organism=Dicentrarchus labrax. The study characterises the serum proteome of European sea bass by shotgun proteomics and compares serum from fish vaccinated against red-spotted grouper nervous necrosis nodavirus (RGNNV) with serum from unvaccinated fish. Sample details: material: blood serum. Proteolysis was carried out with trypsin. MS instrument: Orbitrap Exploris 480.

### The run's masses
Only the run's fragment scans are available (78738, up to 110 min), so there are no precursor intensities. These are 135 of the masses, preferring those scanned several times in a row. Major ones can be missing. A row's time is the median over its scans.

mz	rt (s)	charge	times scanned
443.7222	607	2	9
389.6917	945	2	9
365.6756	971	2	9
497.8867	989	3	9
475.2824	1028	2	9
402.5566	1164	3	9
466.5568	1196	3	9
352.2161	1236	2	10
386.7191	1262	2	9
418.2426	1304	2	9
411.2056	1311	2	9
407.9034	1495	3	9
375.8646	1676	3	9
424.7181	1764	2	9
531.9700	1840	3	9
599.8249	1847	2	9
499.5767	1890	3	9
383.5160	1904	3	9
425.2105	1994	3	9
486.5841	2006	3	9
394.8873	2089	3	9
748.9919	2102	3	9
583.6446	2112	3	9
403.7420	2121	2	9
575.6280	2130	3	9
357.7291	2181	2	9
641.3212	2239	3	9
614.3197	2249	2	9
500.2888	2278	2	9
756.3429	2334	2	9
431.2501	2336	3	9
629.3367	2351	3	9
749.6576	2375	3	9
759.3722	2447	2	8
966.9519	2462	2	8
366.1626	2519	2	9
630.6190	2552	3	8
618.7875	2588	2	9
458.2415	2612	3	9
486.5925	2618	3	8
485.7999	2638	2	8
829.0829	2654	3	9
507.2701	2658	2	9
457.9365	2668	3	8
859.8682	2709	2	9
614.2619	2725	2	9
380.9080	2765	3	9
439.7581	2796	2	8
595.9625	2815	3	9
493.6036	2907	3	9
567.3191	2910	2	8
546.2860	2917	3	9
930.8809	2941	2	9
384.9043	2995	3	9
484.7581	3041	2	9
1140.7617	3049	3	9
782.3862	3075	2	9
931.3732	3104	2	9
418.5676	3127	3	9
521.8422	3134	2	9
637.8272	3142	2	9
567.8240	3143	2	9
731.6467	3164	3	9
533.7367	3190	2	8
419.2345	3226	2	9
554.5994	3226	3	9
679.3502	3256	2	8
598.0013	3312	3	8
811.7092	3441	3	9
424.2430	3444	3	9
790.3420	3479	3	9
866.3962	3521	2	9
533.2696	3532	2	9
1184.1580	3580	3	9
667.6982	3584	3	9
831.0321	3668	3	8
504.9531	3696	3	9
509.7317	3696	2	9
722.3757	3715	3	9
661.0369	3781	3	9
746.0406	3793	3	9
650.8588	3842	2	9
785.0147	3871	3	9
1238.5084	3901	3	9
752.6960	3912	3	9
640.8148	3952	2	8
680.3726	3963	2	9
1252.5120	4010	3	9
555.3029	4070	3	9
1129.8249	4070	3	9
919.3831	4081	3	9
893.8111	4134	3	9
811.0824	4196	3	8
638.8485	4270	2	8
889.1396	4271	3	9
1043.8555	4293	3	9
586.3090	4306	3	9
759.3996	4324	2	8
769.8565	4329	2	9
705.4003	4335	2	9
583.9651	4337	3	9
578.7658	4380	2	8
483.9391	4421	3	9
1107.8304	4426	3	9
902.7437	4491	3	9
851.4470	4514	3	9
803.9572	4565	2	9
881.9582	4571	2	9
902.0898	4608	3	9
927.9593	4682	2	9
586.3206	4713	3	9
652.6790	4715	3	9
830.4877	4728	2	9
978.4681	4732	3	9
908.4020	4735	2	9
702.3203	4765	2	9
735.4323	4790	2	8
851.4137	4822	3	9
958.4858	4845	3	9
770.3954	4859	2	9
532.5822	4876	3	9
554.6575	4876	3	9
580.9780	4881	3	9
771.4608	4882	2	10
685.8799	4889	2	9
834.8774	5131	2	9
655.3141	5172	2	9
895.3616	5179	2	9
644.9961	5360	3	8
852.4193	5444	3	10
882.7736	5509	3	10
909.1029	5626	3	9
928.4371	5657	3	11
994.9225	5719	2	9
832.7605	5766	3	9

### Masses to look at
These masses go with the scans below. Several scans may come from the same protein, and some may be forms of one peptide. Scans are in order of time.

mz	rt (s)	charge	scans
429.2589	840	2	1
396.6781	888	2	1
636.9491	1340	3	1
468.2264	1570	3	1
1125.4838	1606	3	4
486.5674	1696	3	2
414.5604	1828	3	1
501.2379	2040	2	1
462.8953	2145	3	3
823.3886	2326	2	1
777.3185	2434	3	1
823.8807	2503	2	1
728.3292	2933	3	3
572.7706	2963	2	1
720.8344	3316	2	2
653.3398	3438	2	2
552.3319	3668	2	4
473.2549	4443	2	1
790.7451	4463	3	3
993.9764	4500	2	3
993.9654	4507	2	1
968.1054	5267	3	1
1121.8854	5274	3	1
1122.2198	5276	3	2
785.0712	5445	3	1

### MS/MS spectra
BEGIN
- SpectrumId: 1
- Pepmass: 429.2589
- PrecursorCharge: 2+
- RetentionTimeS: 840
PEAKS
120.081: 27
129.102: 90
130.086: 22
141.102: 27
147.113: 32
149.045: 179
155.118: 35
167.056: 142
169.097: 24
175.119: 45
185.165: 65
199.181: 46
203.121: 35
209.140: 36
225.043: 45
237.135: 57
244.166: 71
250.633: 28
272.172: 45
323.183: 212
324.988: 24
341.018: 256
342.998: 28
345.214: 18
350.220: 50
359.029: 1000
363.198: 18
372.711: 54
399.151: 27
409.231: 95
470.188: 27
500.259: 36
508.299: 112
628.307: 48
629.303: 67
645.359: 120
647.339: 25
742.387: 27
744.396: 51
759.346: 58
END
Fragment ions: [(175.119, "y1"), (185.165, "a2"), (272.172, "y2"), (323.183, "y5++"), (350.220, "b3"), (409.231, "y3"), (508.299, "y4"), (645.359, "y5")]
Ranked matches: {"IVHVHPR": "secure, 99%"}

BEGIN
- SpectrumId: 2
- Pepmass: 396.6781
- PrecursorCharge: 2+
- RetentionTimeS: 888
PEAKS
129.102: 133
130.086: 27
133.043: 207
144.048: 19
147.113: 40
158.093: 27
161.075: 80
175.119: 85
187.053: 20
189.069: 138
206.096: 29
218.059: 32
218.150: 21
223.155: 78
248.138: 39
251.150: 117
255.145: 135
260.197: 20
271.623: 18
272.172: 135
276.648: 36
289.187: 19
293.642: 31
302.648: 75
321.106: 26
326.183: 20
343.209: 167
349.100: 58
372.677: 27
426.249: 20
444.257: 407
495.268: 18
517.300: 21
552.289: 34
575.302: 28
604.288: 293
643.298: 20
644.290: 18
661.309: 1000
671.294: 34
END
Fragment ions: [(133.043, "immonium C(cam)"), (158.093, "y1-NH3"), (161.075, "a2"), (175.119, "y1"), (189.069, "b2"), (218.059, "internal GC(cam)"), (255.145, "y2-NH3"), (272.172, "y2"), (293.642, "y5-H2O++"), (302.648, "y5++"), (321.106, "a3"), (326.183, "y3-NH3"), (343.209, "y3"), (349.100, "b3"), (426.249, "y4-H2O"), (444.257, "y4"), (604.288, "y5"), (643.298, "y6-H2O"), (661.309, "y6")]
Ranked matches: {"MGC(cam)TAPR": "secure, 99%"}

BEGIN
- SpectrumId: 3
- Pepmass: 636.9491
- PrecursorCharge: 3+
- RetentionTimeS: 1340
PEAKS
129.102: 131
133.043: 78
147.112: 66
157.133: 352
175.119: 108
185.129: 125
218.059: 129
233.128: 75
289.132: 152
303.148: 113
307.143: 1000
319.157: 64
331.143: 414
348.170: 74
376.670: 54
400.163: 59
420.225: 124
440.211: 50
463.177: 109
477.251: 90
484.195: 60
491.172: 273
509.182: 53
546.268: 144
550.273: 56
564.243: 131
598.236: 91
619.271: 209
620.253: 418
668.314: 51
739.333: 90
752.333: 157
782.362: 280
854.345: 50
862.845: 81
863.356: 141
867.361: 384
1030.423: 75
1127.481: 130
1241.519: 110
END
Fragment ions: [(133.043, "immonium C(cam)"), (157.133, "a2"), (175.119, "y1"), (185.129, "b2"), (319.157, "y5++"), (376.670, "y6++"), (440.211, "b8++"), (484.195, "internal SC(cam)HV"), (550.273, "y4"), (564.243, "y9++"), (668.314, "b6"), (739.333, "y12++"), (752.333, "y6"), (782.362, "b7"), (854.345, "y14-NH3++"), (862.845, "y14++"), (867.361, "y7"), (1030.423, "y8"), (1127.481, "y9"), (1241.519, "y10")]
Ranked matches: {"ALSC(cam)HVNPYDDSSC(cam)KR": "favoured, 75%"}

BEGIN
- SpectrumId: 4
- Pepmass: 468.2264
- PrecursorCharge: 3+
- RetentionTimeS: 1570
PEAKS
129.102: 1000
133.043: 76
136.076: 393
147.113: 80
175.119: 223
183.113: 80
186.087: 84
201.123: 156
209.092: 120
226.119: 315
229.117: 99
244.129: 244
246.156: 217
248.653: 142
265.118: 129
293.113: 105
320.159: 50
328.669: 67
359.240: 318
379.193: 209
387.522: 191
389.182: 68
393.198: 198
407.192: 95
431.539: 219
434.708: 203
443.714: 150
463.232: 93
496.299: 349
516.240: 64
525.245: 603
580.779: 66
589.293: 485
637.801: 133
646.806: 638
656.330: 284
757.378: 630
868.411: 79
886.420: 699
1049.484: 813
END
Fragment ions: [(129.102, "y1-H2O"), (136.076, "immonium Y"), (147.113, "y1"), (244.129, "y2-NH3"), (389.182, "y6-NH3++")]
Ranked matches: {"LGQYFEEM(ox)KNK": "uncertain, 60%"}

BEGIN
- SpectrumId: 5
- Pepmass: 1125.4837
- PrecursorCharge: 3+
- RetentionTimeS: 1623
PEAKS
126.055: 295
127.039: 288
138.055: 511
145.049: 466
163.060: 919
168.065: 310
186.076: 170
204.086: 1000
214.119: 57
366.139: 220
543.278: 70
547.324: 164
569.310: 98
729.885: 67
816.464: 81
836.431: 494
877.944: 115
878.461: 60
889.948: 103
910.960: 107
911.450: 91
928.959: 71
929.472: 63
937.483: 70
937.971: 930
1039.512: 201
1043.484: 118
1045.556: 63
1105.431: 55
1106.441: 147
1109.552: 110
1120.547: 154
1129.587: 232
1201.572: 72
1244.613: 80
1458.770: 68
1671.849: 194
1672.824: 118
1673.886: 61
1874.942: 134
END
Fragment ions: none made
Ranked matches: unassigned

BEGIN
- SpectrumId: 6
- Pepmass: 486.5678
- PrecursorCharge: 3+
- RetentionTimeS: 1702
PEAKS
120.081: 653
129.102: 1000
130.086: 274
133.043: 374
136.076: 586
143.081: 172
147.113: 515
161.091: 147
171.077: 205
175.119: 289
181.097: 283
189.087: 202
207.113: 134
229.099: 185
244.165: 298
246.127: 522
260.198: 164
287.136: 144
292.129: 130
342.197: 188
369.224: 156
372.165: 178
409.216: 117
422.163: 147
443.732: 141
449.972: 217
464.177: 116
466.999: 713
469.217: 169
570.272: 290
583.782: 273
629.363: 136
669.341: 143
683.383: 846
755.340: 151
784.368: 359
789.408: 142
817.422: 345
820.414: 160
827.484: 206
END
Fragment ions: [(129.102, "y1-H2O"), (130.086, "y1-NH3"), (133.043, "a1"), (147.113, "y1"), (246.127, "a2"), (409.216, "y7++"), (583.782, "y10-H2O++"), (817.422, "y7")]
Ranked matches: {"C(cam)LETHPNLMTNK": "uncertain, 60%"}

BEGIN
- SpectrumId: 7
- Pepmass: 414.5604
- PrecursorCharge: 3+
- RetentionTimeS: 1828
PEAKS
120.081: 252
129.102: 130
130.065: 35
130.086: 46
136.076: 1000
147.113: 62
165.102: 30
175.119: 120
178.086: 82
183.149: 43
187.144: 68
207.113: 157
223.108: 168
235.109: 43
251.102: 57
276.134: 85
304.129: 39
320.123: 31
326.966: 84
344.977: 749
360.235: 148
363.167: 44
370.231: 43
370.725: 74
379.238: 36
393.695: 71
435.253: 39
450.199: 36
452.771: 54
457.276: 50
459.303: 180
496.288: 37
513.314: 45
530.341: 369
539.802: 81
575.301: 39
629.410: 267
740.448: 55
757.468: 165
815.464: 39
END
Fragment ions: [(120.081, "immonium F"), (136.076, "immonium Y"), (175.119, "y1"), (207.113, "internal SF-CO"), (223.108, "a2"), (235.109, "internal SF"), (251.102, "b2"), (276.134, "internal FQ"), (320.123, "b3-H2O"), (360.235, "y3"), (363.167, "internal SFQ"), (370.725, "y7-NH3++"), (379.238, "y7++"), (450.199, "internal SSFQ"), (452.771, "y8++"), (459.303, "y4"), (496.288, "y9++"), (513.314, "y5-NH3"), (530.341, "y5"), (539.802, "y10++"), (629.410, "y6"), (740.448, "y7-NH3"), (757.468, "y7")]
Ranked matches: {"YSSFQVAVGKR": "secure, 99%"}

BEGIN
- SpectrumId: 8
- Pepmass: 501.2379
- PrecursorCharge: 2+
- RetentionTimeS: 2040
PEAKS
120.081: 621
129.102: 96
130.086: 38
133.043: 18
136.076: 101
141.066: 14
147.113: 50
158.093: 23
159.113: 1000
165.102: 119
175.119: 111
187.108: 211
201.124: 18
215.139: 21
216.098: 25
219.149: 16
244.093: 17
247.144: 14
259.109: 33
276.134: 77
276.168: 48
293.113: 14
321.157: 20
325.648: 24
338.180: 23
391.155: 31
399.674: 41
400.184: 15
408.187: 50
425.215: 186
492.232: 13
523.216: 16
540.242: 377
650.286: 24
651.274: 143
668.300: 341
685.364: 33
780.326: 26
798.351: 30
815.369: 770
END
Fragment ions: [(120.081, "immonium F"), (136.076, "immonium Y"), (158.093, "y1-NH3"), (159.113, "a2"), (175.119, "y1"), (187.108, "b2"), (216.098, "internal QD-CO"), (219.149, "internal VF-CO"), (244.093, "internal QD"), (247.144, "internal VF"), (276.134, "internal FQ"), (321.157, "y2-NH3"), (325.648, "y5-H2O++"), (338.180, "y2"), (399.674, "y6-NH3++"), (408.187, "y6++"), (425.215, "y3"), (492.232, "precursor-H2O++"), (523.216, "y4-NH3"), (540.242, "y4"), (650.286, "y5-H2O"), (651.274, "y5-NH3"), (668.300, "y5"), (815.369, "y6")]
Ranked matches: {"SVFQDSYR": "secure, 99%"}

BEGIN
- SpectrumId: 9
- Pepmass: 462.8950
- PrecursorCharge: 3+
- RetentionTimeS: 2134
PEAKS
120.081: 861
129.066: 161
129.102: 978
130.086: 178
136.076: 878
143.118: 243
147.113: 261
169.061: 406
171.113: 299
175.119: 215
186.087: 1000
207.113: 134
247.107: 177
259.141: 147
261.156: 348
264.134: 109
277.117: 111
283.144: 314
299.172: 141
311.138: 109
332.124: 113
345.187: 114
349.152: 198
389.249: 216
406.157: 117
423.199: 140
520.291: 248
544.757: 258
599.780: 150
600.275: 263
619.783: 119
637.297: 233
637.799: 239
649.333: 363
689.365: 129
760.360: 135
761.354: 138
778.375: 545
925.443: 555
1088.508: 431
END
Fragment ions: [(120.081, "immonium F"), (129.102, "y1-H2O"), (130.086, "y1-NH3"), (136.076, "immonium Y"), (143.118, "a2"), (147.113, "y1"), (171.113, "b2"), (186.087, "internal GQ"), (261.156, "y2"), (277.117, "internal FE"), (283.144, "internal YF-CO"), (299.172, "b3"), (311.138, "internal YF"), (349.152, "internal GQY"), (389.249, "y3"), (406.157, "internal FEE"), (520.291, "y4"), (544.757, "y8++"), (599.780, "y9-H2O++"), (600.275, "y9-NH3++"), (637.297, "y10++"), (637.799, "y10++ M+1"), (649.333, "y5"), (760.360, "y6-H2O"), (761.354, "y6-NH3"), (778.375, "y6"), (925.443, "y7"), (1088.508, "y8")]
Ranked matches: {"LGQYFEEMKNK": "secure, 99%"}

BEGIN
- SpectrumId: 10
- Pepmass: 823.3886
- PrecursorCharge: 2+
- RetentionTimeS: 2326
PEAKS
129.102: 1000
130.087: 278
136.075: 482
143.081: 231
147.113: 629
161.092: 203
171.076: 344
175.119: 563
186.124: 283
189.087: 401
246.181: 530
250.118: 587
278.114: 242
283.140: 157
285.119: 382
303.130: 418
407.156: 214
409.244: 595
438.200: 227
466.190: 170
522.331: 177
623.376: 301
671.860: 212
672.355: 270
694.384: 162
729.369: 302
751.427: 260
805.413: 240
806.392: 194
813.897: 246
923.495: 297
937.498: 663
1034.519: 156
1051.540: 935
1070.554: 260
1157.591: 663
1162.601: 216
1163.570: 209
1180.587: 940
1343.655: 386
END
Fragment ions: [(129.102, "y1-H2O"), (130.087, "y1-NH3"), (136.075, "immonium Y"), (147.113, "y1"), (161.092, "a2"), (171.076, "b2-H2O"), (189.087, "b2"), (246.181, "y2"), (250.118, "internal NY-CO"), (278.114, "internal NY"), (285.119, "b3-H2O"), (303.130, "b3"), (407.156, "internal NYE"), (409.244, "y3"), (438.200, "a4"), (466.190, "b4"), (522.331, "y4"), (623.376, "y5"), (751.427, "y6"), (937.498, "y8"), (1034.519, "y9-NH3"), (1051.540, "y9"), (1180.587, "y10"), (1343.655, "y11")]
Ranked matches: {"STNYENGEQTLYVK": "secure, 99%"}

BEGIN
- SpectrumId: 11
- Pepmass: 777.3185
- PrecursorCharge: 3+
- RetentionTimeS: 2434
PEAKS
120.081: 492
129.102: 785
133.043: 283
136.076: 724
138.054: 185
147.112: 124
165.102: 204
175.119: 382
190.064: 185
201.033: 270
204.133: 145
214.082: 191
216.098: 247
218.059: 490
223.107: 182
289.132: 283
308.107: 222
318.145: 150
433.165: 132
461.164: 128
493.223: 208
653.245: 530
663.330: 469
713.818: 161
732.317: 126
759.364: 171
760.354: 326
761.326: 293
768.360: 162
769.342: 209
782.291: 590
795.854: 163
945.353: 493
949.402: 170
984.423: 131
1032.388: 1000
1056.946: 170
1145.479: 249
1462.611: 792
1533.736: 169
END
Fragment ions: [(120.081, "immonium F"), (133.043, "immonium C(cam)"), (136.076, "immonium Y"), (175.119, "y1"), (190.064, "a2"), (216.098, "internal SQ"), (218.059, "b2"), (289.132, "internal C(cam)K"), (308.107, "internal FC(cam)"), (318.145, "internal PGY"), (493.223, "y4"), (653.245, "y5"), (782.291, "y6"), (795.854, "y13++"), (945.353, "y7"), (949.402, "y15++"), (1032.388, "y8"), (1056.946, "y17++"), (1145.479, "y9"), (1462.611, "y12")]
Ranked matches: {"GC(cam)SQFC(cam)KPGYISYEC(cam)SC(cam)AR": "secure, 99%"}

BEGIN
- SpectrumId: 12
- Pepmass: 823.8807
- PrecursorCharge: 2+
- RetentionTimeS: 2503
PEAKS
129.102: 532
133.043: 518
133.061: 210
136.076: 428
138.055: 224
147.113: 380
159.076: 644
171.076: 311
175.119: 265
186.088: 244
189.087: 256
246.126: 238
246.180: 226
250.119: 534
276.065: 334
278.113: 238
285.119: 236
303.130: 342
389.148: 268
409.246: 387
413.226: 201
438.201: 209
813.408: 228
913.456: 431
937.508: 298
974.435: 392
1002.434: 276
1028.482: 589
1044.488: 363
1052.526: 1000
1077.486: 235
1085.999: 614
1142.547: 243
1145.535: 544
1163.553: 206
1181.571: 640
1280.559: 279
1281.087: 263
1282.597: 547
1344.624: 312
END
Against scan 10, the neutral mass is about 0.98 Da heavier. Recurring here: scan 10's b2, b3, y1, y2, y3 and y8. Moved by the same mass: scan 10's y9 to 1052.526, y10 to 1181.571, y11 to 1344.624.
Fragment ions: [(129.102, "y1-H2O"), (136.076, "immonium Y"), (147.113, "y1"), (171.076, "b2-H2O"), (189.087, "b2"), (246.180, "y2"), (285.119, "b3-H2O"), (303.130, "b3"), (409.246, "y3"), (937.508, "y8"), (1052.526, "y9"), (1163.553, "y10-H2O"), (1181.571, "y10"), (1344.624, "y11")]
Ranked matches: {"STNYEN(deam)GEQTLYVK": "secure, 98%"}

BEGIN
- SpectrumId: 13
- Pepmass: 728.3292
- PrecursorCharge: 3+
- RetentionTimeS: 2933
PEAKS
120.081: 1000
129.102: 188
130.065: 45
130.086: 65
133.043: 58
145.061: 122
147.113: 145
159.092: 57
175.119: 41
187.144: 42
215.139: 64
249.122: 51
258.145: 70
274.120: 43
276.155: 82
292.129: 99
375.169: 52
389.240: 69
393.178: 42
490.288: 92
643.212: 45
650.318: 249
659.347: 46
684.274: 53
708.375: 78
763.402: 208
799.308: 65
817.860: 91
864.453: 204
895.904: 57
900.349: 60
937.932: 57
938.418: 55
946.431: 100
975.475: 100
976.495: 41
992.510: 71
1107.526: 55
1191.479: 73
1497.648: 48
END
Fragment ions: [(120.081, "immonium F"), (129.102, "y1-H2O"), (130.086, "y1-NH3"), (133.043, "immonium C(cam)"), (145.061, "b2"), (147.113, "y1"), (187.144, "internal TL-CO"), (215.139, "internal TL"), (249.122, "internal FT"), (258.145, "y2-H2O"), (274.120, "b3-H2O"), (276.155, "y2"), (292.129, "b3"), (375.169, "b4-H2O"), (389.240, "y3"), (393.178, "b4"), (490.288, "y4"), (650.318, "y5"), (763.402, "y6"), (817.860, "y13++"), (864.453, "y7"), (895.904, "y15++"), (946.431, "y16++"), (975.475, "y8-NH3"), (992.510, "y8"), (1107.526, "y9"), (1191.479, "b11"), (1497.648, "y12")]
Ranked matches: {"SGFTGVHC(cam)ETDQTLC(cam)TLEK": "secure, 99%"}

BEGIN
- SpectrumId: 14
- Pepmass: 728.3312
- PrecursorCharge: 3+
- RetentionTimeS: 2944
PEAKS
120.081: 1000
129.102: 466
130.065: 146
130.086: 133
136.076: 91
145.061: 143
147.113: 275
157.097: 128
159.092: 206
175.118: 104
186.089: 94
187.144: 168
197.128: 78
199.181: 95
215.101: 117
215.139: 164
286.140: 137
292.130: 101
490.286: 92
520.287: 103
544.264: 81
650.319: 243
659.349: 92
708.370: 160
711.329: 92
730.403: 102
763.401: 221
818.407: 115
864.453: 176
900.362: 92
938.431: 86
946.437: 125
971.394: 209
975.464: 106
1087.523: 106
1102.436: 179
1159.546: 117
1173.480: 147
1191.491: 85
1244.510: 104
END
Same precursor as scan 13 and at about the same time. Shared peaks include that scan's b3, b11, y1, y4, y5, y6, y7 and y16++.
Fragment ions: [(120.081, "immonium F"), (129.102, "y1-H2O"), (130.065, "y2-NH3++"), (130.086, "y1-NH3"), (145.061, "b2"), (147.113, "y1"), (157.097, "internal GV"), (187.144, "internal TL-CO"), (197.128, "internal TL-H2O"), (215.139, "internal TL"), (292.130, "b3"), (490.286, "y4"), (650.319, "y5"), (763.401, "y6"), (864.453, "y7"), (946.437, "y16++"), (1173.480, "b11-H2O"), (1191.491, "b11")]
Ranked matches: {"SGFTGVHC(cam)ETDQTLC(cam)TLEK": "probable, 90%"}

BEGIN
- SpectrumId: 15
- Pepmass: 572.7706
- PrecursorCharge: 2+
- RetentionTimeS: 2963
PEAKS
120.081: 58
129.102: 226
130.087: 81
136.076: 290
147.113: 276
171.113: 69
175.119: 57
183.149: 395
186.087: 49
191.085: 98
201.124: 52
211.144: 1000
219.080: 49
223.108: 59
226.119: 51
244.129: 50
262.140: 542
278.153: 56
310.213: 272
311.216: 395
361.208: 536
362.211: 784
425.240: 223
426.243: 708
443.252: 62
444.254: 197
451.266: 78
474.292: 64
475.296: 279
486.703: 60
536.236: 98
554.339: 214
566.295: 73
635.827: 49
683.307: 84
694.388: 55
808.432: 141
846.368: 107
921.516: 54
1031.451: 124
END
Compared with scan 9, the neutral mass is about 242.14 Da lighter. Recurring here: that scan's b2 and y1. Moved by the same mass: that scan's y4 to 278.153 (y2 here), y6 to 536.236 (y4 here), y7 to 683.307 (y5 here), y8 to 846.368 (y6 here).
Fragment ions: [(120.081, "immonium F"), (129.102, "y1-H2O"), (130.087, "y1-NH3"), (136.076, "immonium Y"), (147.113, "y1"), (171.113, "b2"), (278.153, "y2"), (536.236, "y4"), (683.307, "y5"), (846.368, "y6"), (1031.451, "y8")]
Ranked matches: {"LGQYFEEMK": "secure, 99%"}
Apparently also in the isolation window: M(ox)AEVEGYINKDYLR/3 at m/z 572.95, with y1 175.119, b2 219.080, y3 451.266, y4 566.295, y5 694.388, y6 808.432, y7 921.516

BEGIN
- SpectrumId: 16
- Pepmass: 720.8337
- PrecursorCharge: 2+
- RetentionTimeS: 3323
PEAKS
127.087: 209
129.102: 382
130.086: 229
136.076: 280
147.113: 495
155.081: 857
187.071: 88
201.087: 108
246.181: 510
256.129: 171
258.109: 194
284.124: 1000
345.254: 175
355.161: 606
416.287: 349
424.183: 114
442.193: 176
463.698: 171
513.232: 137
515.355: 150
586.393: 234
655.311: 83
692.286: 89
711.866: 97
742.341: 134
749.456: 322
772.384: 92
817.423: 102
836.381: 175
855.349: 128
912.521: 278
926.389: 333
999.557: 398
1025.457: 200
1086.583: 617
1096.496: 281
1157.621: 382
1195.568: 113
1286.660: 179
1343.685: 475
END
Fragment ions: [(129.102, "y1-H2O"), (130.086, "y1-NH3"), (147.113, "y1"), (817.423, "y7")]
Ranked matches: {"C(pyrocam)LETHPNLMTNK": "outside chance, 35%"}

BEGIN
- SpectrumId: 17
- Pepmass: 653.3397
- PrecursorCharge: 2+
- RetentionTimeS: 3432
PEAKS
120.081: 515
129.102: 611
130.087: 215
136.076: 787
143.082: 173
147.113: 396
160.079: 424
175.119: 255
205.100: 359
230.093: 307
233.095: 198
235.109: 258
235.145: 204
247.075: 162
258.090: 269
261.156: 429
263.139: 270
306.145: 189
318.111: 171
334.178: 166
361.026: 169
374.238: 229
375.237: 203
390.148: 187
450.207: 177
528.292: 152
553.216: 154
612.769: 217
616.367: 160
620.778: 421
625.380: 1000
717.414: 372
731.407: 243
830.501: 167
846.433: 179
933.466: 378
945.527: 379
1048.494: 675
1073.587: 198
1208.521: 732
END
Fragment ions: [(129.102, "y1-H2O"), (130.087, "y1-NH3"), (147.113, "y1"), (205.100, "a2"), (233.095, "b2"), (261.156, "y2"), (374.238, "y3"), (528.292, "y9-H2O++"), (616.367, "y5"), (717.414, "y6"), (830.501, "y7"), (945.527, "y8"), (1073.587, "y9")]
Ranked matches: {"MTQDLTEIINK": "secure, 99%"}

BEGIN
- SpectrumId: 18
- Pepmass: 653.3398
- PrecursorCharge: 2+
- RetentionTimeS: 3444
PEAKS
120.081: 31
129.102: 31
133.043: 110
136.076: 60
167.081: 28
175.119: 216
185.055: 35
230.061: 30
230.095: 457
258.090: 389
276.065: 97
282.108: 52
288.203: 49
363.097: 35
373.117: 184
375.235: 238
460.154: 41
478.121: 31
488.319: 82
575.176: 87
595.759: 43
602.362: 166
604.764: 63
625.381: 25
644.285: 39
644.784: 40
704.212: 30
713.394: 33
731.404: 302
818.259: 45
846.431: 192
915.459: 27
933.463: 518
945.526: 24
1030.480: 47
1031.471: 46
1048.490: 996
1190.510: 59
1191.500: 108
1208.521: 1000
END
Fragment ions: [(129.102, "y1-H2O"), (945.526, "y8")]
Ranked matches: {"MTQDLTEIINK": "uncertain, 60%"}

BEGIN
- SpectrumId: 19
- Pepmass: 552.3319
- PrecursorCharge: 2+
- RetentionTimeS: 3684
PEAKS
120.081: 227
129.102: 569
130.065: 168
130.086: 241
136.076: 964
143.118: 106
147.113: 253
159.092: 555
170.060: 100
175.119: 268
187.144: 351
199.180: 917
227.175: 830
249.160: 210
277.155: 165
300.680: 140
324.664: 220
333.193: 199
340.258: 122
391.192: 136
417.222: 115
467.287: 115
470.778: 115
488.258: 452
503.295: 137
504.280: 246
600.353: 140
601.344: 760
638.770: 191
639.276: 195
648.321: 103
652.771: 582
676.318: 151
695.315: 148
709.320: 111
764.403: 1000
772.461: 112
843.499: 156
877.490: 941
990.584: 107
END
Fragment ions: none made
Ranked matches: not identified

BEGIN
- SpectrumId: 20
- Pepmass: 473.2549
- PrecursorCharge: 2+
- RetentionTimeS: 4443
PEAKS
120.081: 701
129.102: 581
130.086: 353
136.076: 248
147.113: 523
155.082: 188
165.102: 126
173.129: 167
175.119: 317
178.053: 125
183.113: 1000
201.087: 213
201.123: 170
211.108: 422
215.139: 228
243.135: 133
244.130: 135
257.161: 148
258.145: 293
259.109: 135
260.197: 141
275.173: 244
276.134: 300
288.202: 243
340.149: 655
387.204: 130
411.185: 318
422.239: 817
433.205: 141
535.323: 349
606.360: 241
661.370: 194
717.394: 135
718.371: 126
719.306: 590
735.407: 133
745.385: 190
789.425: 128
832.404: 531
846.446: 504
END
Fragment ions: [(120.081, "immonium F"), (129.102, "y1-H2O"), (130.086, "y1-NH3"), (147.113, "y1"), (183.113, "a2"), (201.087, "internal EA"), (211.108, "b2"), (257.161, "y2-H2O"), (258.145, "y2-NH3"), (275.173, "y2"), (276.134, "internal FQ"), (340.149, "b3"), (411.185, "b4"), (422.239, "y3"), (535.323, "y4"), (606.360, "y5"), (717.394, "y6-H2O"), (718.371, "y6-NH3"), (735.407, "y6")]
Ranked matches: {"(pyro)-QVEAIFQK": "secure, 99%"}

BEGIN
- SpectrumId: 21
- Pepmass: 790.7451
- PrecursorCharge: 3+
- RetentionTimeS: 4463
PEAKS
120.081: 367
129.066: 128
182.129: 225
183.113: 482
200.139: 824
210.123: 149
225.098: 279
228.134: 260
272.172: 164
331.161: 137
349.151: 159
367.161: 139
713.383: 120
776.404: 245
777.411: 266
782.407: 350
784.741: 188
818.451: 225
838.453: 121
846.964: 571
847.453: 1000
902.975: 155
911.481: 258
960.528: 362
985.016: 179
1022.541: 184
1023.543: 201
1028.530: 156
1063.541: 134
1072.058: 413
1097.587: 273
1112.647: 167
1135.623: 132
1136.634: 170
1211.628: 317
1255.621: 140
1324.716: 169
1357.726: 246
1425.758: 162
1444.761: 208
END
Fragment ions: [(120.081, "immonium F"), (200.139, "a2"), (210.123, "b2-H2O"), (228.134, "b2"), (272.172, "y2"), (349.151, "internal AYN"), (713.383, "y12++"), (776.404, "y6"), (784.741, "precursor-H2O+++"), (818.451, "y14++"), (838.453, "y15-NH3++"), (846.964, "y15++"), (902.975, "y16-NH3++"), (911.481, "y16++"), (960.528, "y8"), (985.016, "y17++"), (1028.530, "y18++"), (1063.541, "y19-NH3++"), (1072.058, "y19++"), (1097.587, "y9"), (1211.628, "y10"), (1255.621, "b12-H2O"), (1324.716, "y11"), (1425.758, "y12")]
Ranked matches: {"QVSSFEGPLTLNHLAYNNLPR": "secure, 99%"}

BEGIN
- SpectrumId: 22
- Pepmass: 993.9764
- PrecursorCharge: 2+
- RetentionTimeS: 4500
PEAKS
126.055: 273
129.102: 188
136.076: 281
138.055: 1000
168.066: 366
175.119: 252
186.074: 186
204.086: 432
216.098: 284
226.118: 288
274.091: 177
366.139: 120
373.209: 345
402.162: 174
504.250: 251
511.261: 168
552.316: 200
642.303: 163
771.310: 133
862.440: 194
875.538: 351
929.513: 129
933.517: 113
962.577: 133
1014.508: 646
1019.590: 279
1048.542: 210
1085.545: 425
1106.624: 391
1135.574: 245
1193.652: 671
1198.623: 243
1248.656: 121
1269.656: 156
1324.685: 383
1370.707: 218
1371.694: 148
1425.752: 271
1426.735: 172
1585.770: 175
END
Fragment ions: [(136.076, "immonium Y"), (175.119, "y1"), (216.098, "b2"), (402.162, "b4"), (552.316, "y4"), (875.538, "y7"), (962.577, "y8"), (1019.590, "y9"), (1106.624, "y10"), (1193.652, "y11"), (1324.685, "y12"), (1425.752, "y13"), (1585.770, "y14")]
Ranked matches: {"TNADC(cam)TMSSGSPLLTLYR": "probable, 90%"}

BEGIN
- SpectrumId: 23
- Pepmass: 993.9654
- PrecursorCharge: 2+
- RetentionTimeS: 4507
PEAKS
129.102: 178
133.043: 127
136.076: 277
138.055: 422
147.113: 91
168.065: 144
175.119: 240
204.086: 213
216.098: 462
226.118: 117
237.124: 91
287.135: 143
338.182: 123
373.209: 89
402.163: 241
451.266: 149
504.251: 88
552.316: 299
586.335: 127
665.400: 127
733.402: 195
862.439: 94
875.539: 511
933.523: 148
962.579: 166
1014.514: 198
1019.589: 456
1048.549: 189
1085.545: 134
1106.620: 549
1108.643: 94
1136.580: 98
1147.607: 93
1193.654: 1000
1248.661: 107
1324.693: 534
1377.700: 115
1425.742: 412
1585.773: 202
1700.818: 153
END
Same precursor as scan 22 and at about the same time. Recurring here: scan 22's y4, y7, y9, y10, y11, y12, y13 and y14.
Fragment ions: [(133.043, "immonium C(cam)"), (136.076, "immonium Y"), (175.119, "y1"), (216.098, "b2"), (287.135, "b3"), (338.182, "y2"), (402.163, "b4"), (451.266, "y3"), (552.316, "y4"), (665.400, "y5"), (875.539, "y7"), (1019.589, "y9"), (1106.620, "y10"), (1193.654, "y11"), (1324.693, "y12"), (1425.742, "y13"), (1585.773, "y14")]
Ranked matches: {"TNADC(cam)TMSSGSPLLTLYR": "secure, 99%"}

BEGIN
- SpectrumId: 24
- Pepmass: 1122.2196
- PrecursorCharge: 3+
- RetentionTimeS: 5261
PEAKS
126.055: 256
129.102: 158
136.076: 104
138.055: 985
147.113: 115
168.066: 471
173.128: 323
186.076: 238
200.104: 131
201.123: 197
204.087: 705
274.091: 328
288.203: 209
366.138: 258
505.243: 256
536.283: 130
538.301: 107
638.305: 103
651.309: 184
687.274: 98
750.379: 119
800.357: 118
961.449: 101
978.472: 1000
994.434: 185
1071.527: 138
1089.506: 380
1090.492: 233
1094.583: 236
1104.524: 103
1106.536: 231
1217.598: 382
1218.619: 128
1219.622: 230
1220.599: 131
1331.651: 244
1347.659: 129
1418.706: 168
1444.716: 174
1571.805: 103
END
Fragment ions: [(129.102, "y1-H2O"), (147.113, "y1"), (173.128, "a2"), (201.123, "b2"), (536.283, "y4"), (651.309, "y5"), (750.379, "y6"), (961.449, "y8-NH3"), (978.472, "y8"), (1071.527, "b10"), (1089.506, "y9-NH3"), (1106.536, "y9"), (1219.622, "y10"), (1347.659, "y11"), (1418.706, "y12")]
Ranked matches: {"TVASNVEEQIKPMATSMQAQIQPMVDNFQK with an M+1 precursor": "probable, 90%"}

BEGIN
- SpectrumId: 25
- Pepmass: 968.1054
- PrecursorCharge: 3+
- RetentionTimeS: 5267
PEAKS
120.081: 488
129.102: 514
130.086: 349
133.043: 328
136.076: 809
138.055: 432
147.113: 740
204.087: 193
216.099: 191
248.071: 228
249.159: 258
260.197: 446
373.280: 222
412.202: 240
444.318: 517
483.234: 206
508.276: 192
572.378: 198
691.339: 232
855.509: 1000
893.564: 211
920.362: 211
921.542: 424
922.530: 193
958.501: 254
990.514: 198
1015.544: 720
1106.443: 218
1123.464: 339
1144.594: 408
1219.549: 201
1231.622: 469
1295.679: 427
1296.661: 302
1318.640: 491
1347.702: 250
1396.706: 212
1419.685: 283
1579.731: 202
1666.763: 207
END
Fragment ions: [(120.081, "immonium F"), (129.102, "y1-H2O"), (130.086, "y1-NH3"), (133.043, "immonium C(cam)"), (147.113, "y1"), (216.099, "b2"), (248.071, "internal SC(cam)"), (260.197, "y2"), (373.280, "y3"), (412.202, "internal PWQ"), (444.318, "y4"), (483.234, "internal PWQA"), (508.276, "y8++"), (572.378, "y5"), (855.509, "y7"), (920.362, "b9-NH3"), (1015.544, "y8"), (1106.443, "b11-NH3"), (1123.464, "b11"), (1144.594, "y9"), (1231.622, "y10"), (1318.640, "y11"), (1419.685, "y12"), (1579.731, "y13"), (1666.763, "y14")]
Ranked matches: {"QSTNTGSNFEGLSC(cam)TSSEC(cam)PWQALLK": "secure, 99%"}

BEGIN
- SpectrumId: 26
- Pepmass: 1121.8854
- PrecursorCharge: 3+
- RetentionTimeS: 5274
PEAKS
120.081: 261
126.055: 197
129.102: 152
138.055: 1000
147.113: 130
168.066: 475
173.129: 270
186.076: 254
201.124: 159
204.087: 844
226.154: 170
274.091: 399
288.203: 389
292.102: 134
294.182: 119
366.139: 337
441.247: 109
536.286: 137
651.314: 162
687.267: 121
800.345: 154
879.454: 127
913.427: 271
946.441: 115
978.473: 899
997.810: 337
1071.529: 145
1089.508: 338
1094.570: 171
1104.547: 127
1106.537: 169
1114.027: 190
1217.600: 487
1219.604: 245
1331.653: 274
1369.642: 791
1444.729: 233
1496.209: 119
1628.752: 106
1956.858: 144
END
Fragment ions: [(120.081, "immonium F"), (129.102, "y1-H2O"), (147.113, "y1"), (173.129, "a2"), (201.124, "b2"), (441.247, "internal QAQI"), (536.286, "y4"), (651.314, "y5"), (978.473, "y8"), (1071.529, "b10"), (1089.508, "y9-NH3"), (1106.537, "y9"), (1219.604, "y10")]
Ranked matches: {"TVASNVEEQIKPMATSMQAQIQPMVDNFQK": "probable, 90%"}

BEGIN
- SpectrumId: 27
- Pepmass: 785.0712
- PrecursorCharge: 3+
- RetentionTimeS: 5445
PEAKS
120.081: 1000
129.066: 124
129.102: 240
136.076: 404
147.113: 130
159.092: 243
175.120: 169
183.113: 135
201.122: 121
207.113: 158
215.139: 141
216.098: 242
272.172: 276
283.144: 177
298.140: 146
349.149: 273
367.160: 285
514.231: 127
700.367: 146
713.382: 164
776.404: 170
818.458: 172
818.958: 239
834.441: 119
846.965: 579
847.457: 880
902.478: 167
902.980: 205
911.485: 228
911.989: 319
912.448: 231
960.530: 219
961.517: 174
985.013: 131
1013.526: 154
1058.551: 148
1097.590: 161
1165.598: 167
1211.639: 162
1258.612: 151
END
Against scan 21, this peptide measures about 17.02 Da lighter. Shared peaks include scan 21's y8, y9, y10, y12++, y14++, y15++, y16++ and y17++.
Fragment ions: [(120.081, "immonium F"), (136.076, "immonium Y"), (175.120, "y1"), (183.113, "a2"), (215.139, "internal LT"), (272.172, "y2"), (298.140, "b3"), (349.149, "internal AYN"), (367.160, "b4-H2O"), (514.231, "b5-H2O"), (713.382, "y12++"), (776.404, "y6"), (818.458, "y14++"), (818.958, "y14++ M+1"), (846.965, "y15++"), (847.457, "y7"), (902.478, "y16-H2O++"), (902.980, "y16-NH3++"), (911.485, "y16++"), (911.989, "y16++ M+1"), (960.530, "y8"), (985.013, "y17++"), (1097.590, "y9"), (1211.639, "y10")]
Ranked matches: {"(pyro)-QVSSFEGPLTLNHLAYNNLPR": "secure, 99%"}

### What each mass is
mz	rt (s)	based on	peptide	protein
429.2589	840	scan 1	IVHVHPR	proza
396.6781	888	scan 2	MGC(cam)TAPR	proza
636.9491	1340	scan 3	ALSC(cam)HVNPYDDSSC(cam)KR (uncertain)	-
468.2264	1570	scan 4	LGQYFEEM(ox)KNK (uncertain)	Type-4 ice-structuring protein LS-12 (A0A8P4G8J9), if the peptide is right
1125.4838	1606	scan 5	not assigned	-
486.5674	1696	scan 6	C(cam)LETHPNLMTNK (uncertain)	proza, if the peptide is right
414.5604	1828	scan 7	YSSFQVAVGKR	proza
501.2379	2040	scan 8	SVFQDSYR	proza
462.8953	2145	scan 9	LGQYFEEMKNK	Type-4 ice-structuring protein LS-12 (A0A8P4G8J9)
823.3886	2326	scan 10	STNYENGEQTLYVK	proza
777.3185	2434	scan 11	GC(cam)SQFC(cam)KPGYISYEC(cam)SC(cam)AR	proza
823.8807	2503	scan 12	STNYEN(deam)GEQTLYVK	proza
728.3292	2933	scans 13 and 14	SGFTGVHC(cam)ETDQTLC(cam)TLEK	proza
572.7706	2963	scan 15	LGQYFEEMK	Type-4 ice-structuring protein LS-12 (A0A8P4G8J9)
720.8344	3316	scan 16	C(pyrocam)LETHPNLMTNK (only a guess)	proza, if the peptide is right
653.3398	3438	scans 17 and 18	MTQDLTEIINK	Type-4 ice-structuring protein LS-12 (A0A8P4G8J9)
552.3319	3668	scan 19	not assigned	-
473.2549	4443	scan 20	(pyro)-QVEAIFQK	Type-4 ice-structuring protein LS-12 (A0A8P4G8J9)
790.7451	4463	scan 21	QVSSFEGPLTLNHLAYNNLPR	proza
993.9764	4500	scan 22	TNADC(cam)TMSSGSPLLTLYR	proza
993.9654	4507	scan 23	TNADC(cam)TMSSGSPLLTLYR	proza
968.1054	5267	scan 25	QSTNTGSNFEGLSC(cam)TSSEC(cam)PWQALLK	proza
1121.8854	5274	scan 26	TVASNVEEQIKPMATSMQAQIQPMVDNFQK	Type-4 ice-structuring protein LS-12 (A0A8P4G8J9)
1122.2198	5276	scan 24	TVASNVEEQIKPMATSMQAQIQPMVDNFQK with an M+1 precursor	Type-4 ice-structuring protein LS-12 (A0A8P4G8J9)
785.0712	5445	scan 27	(pyro)-QVSSFEGPLTLNHLAYNNLPR	proza

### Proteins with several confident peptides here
- Scans 1, 2, 7, 8, 10, 11, 12, 13, 14, 21, 22, 23, 25 and 27: 10 peptides of Protein Z, vitamin K-dependent plasma glycoprotein a (proza, A0A8C4GXA1). These scans cover residues 69-76, 114-132, 135-153, 186-211, 239-270, 327-347 and 360-384 of its 424 residues. Scans 6 and 16 may belong here too.
- Scans 9, 15, 17, 20, 24 and 26: 5 peptides of Type-4 ice-structuring protein LS-12 (LOC127357679, A0A8P4G8J9). These scans cover residues 29-50 and 77-114 of its 124 residues. Scans 4 and 18 may belong here too.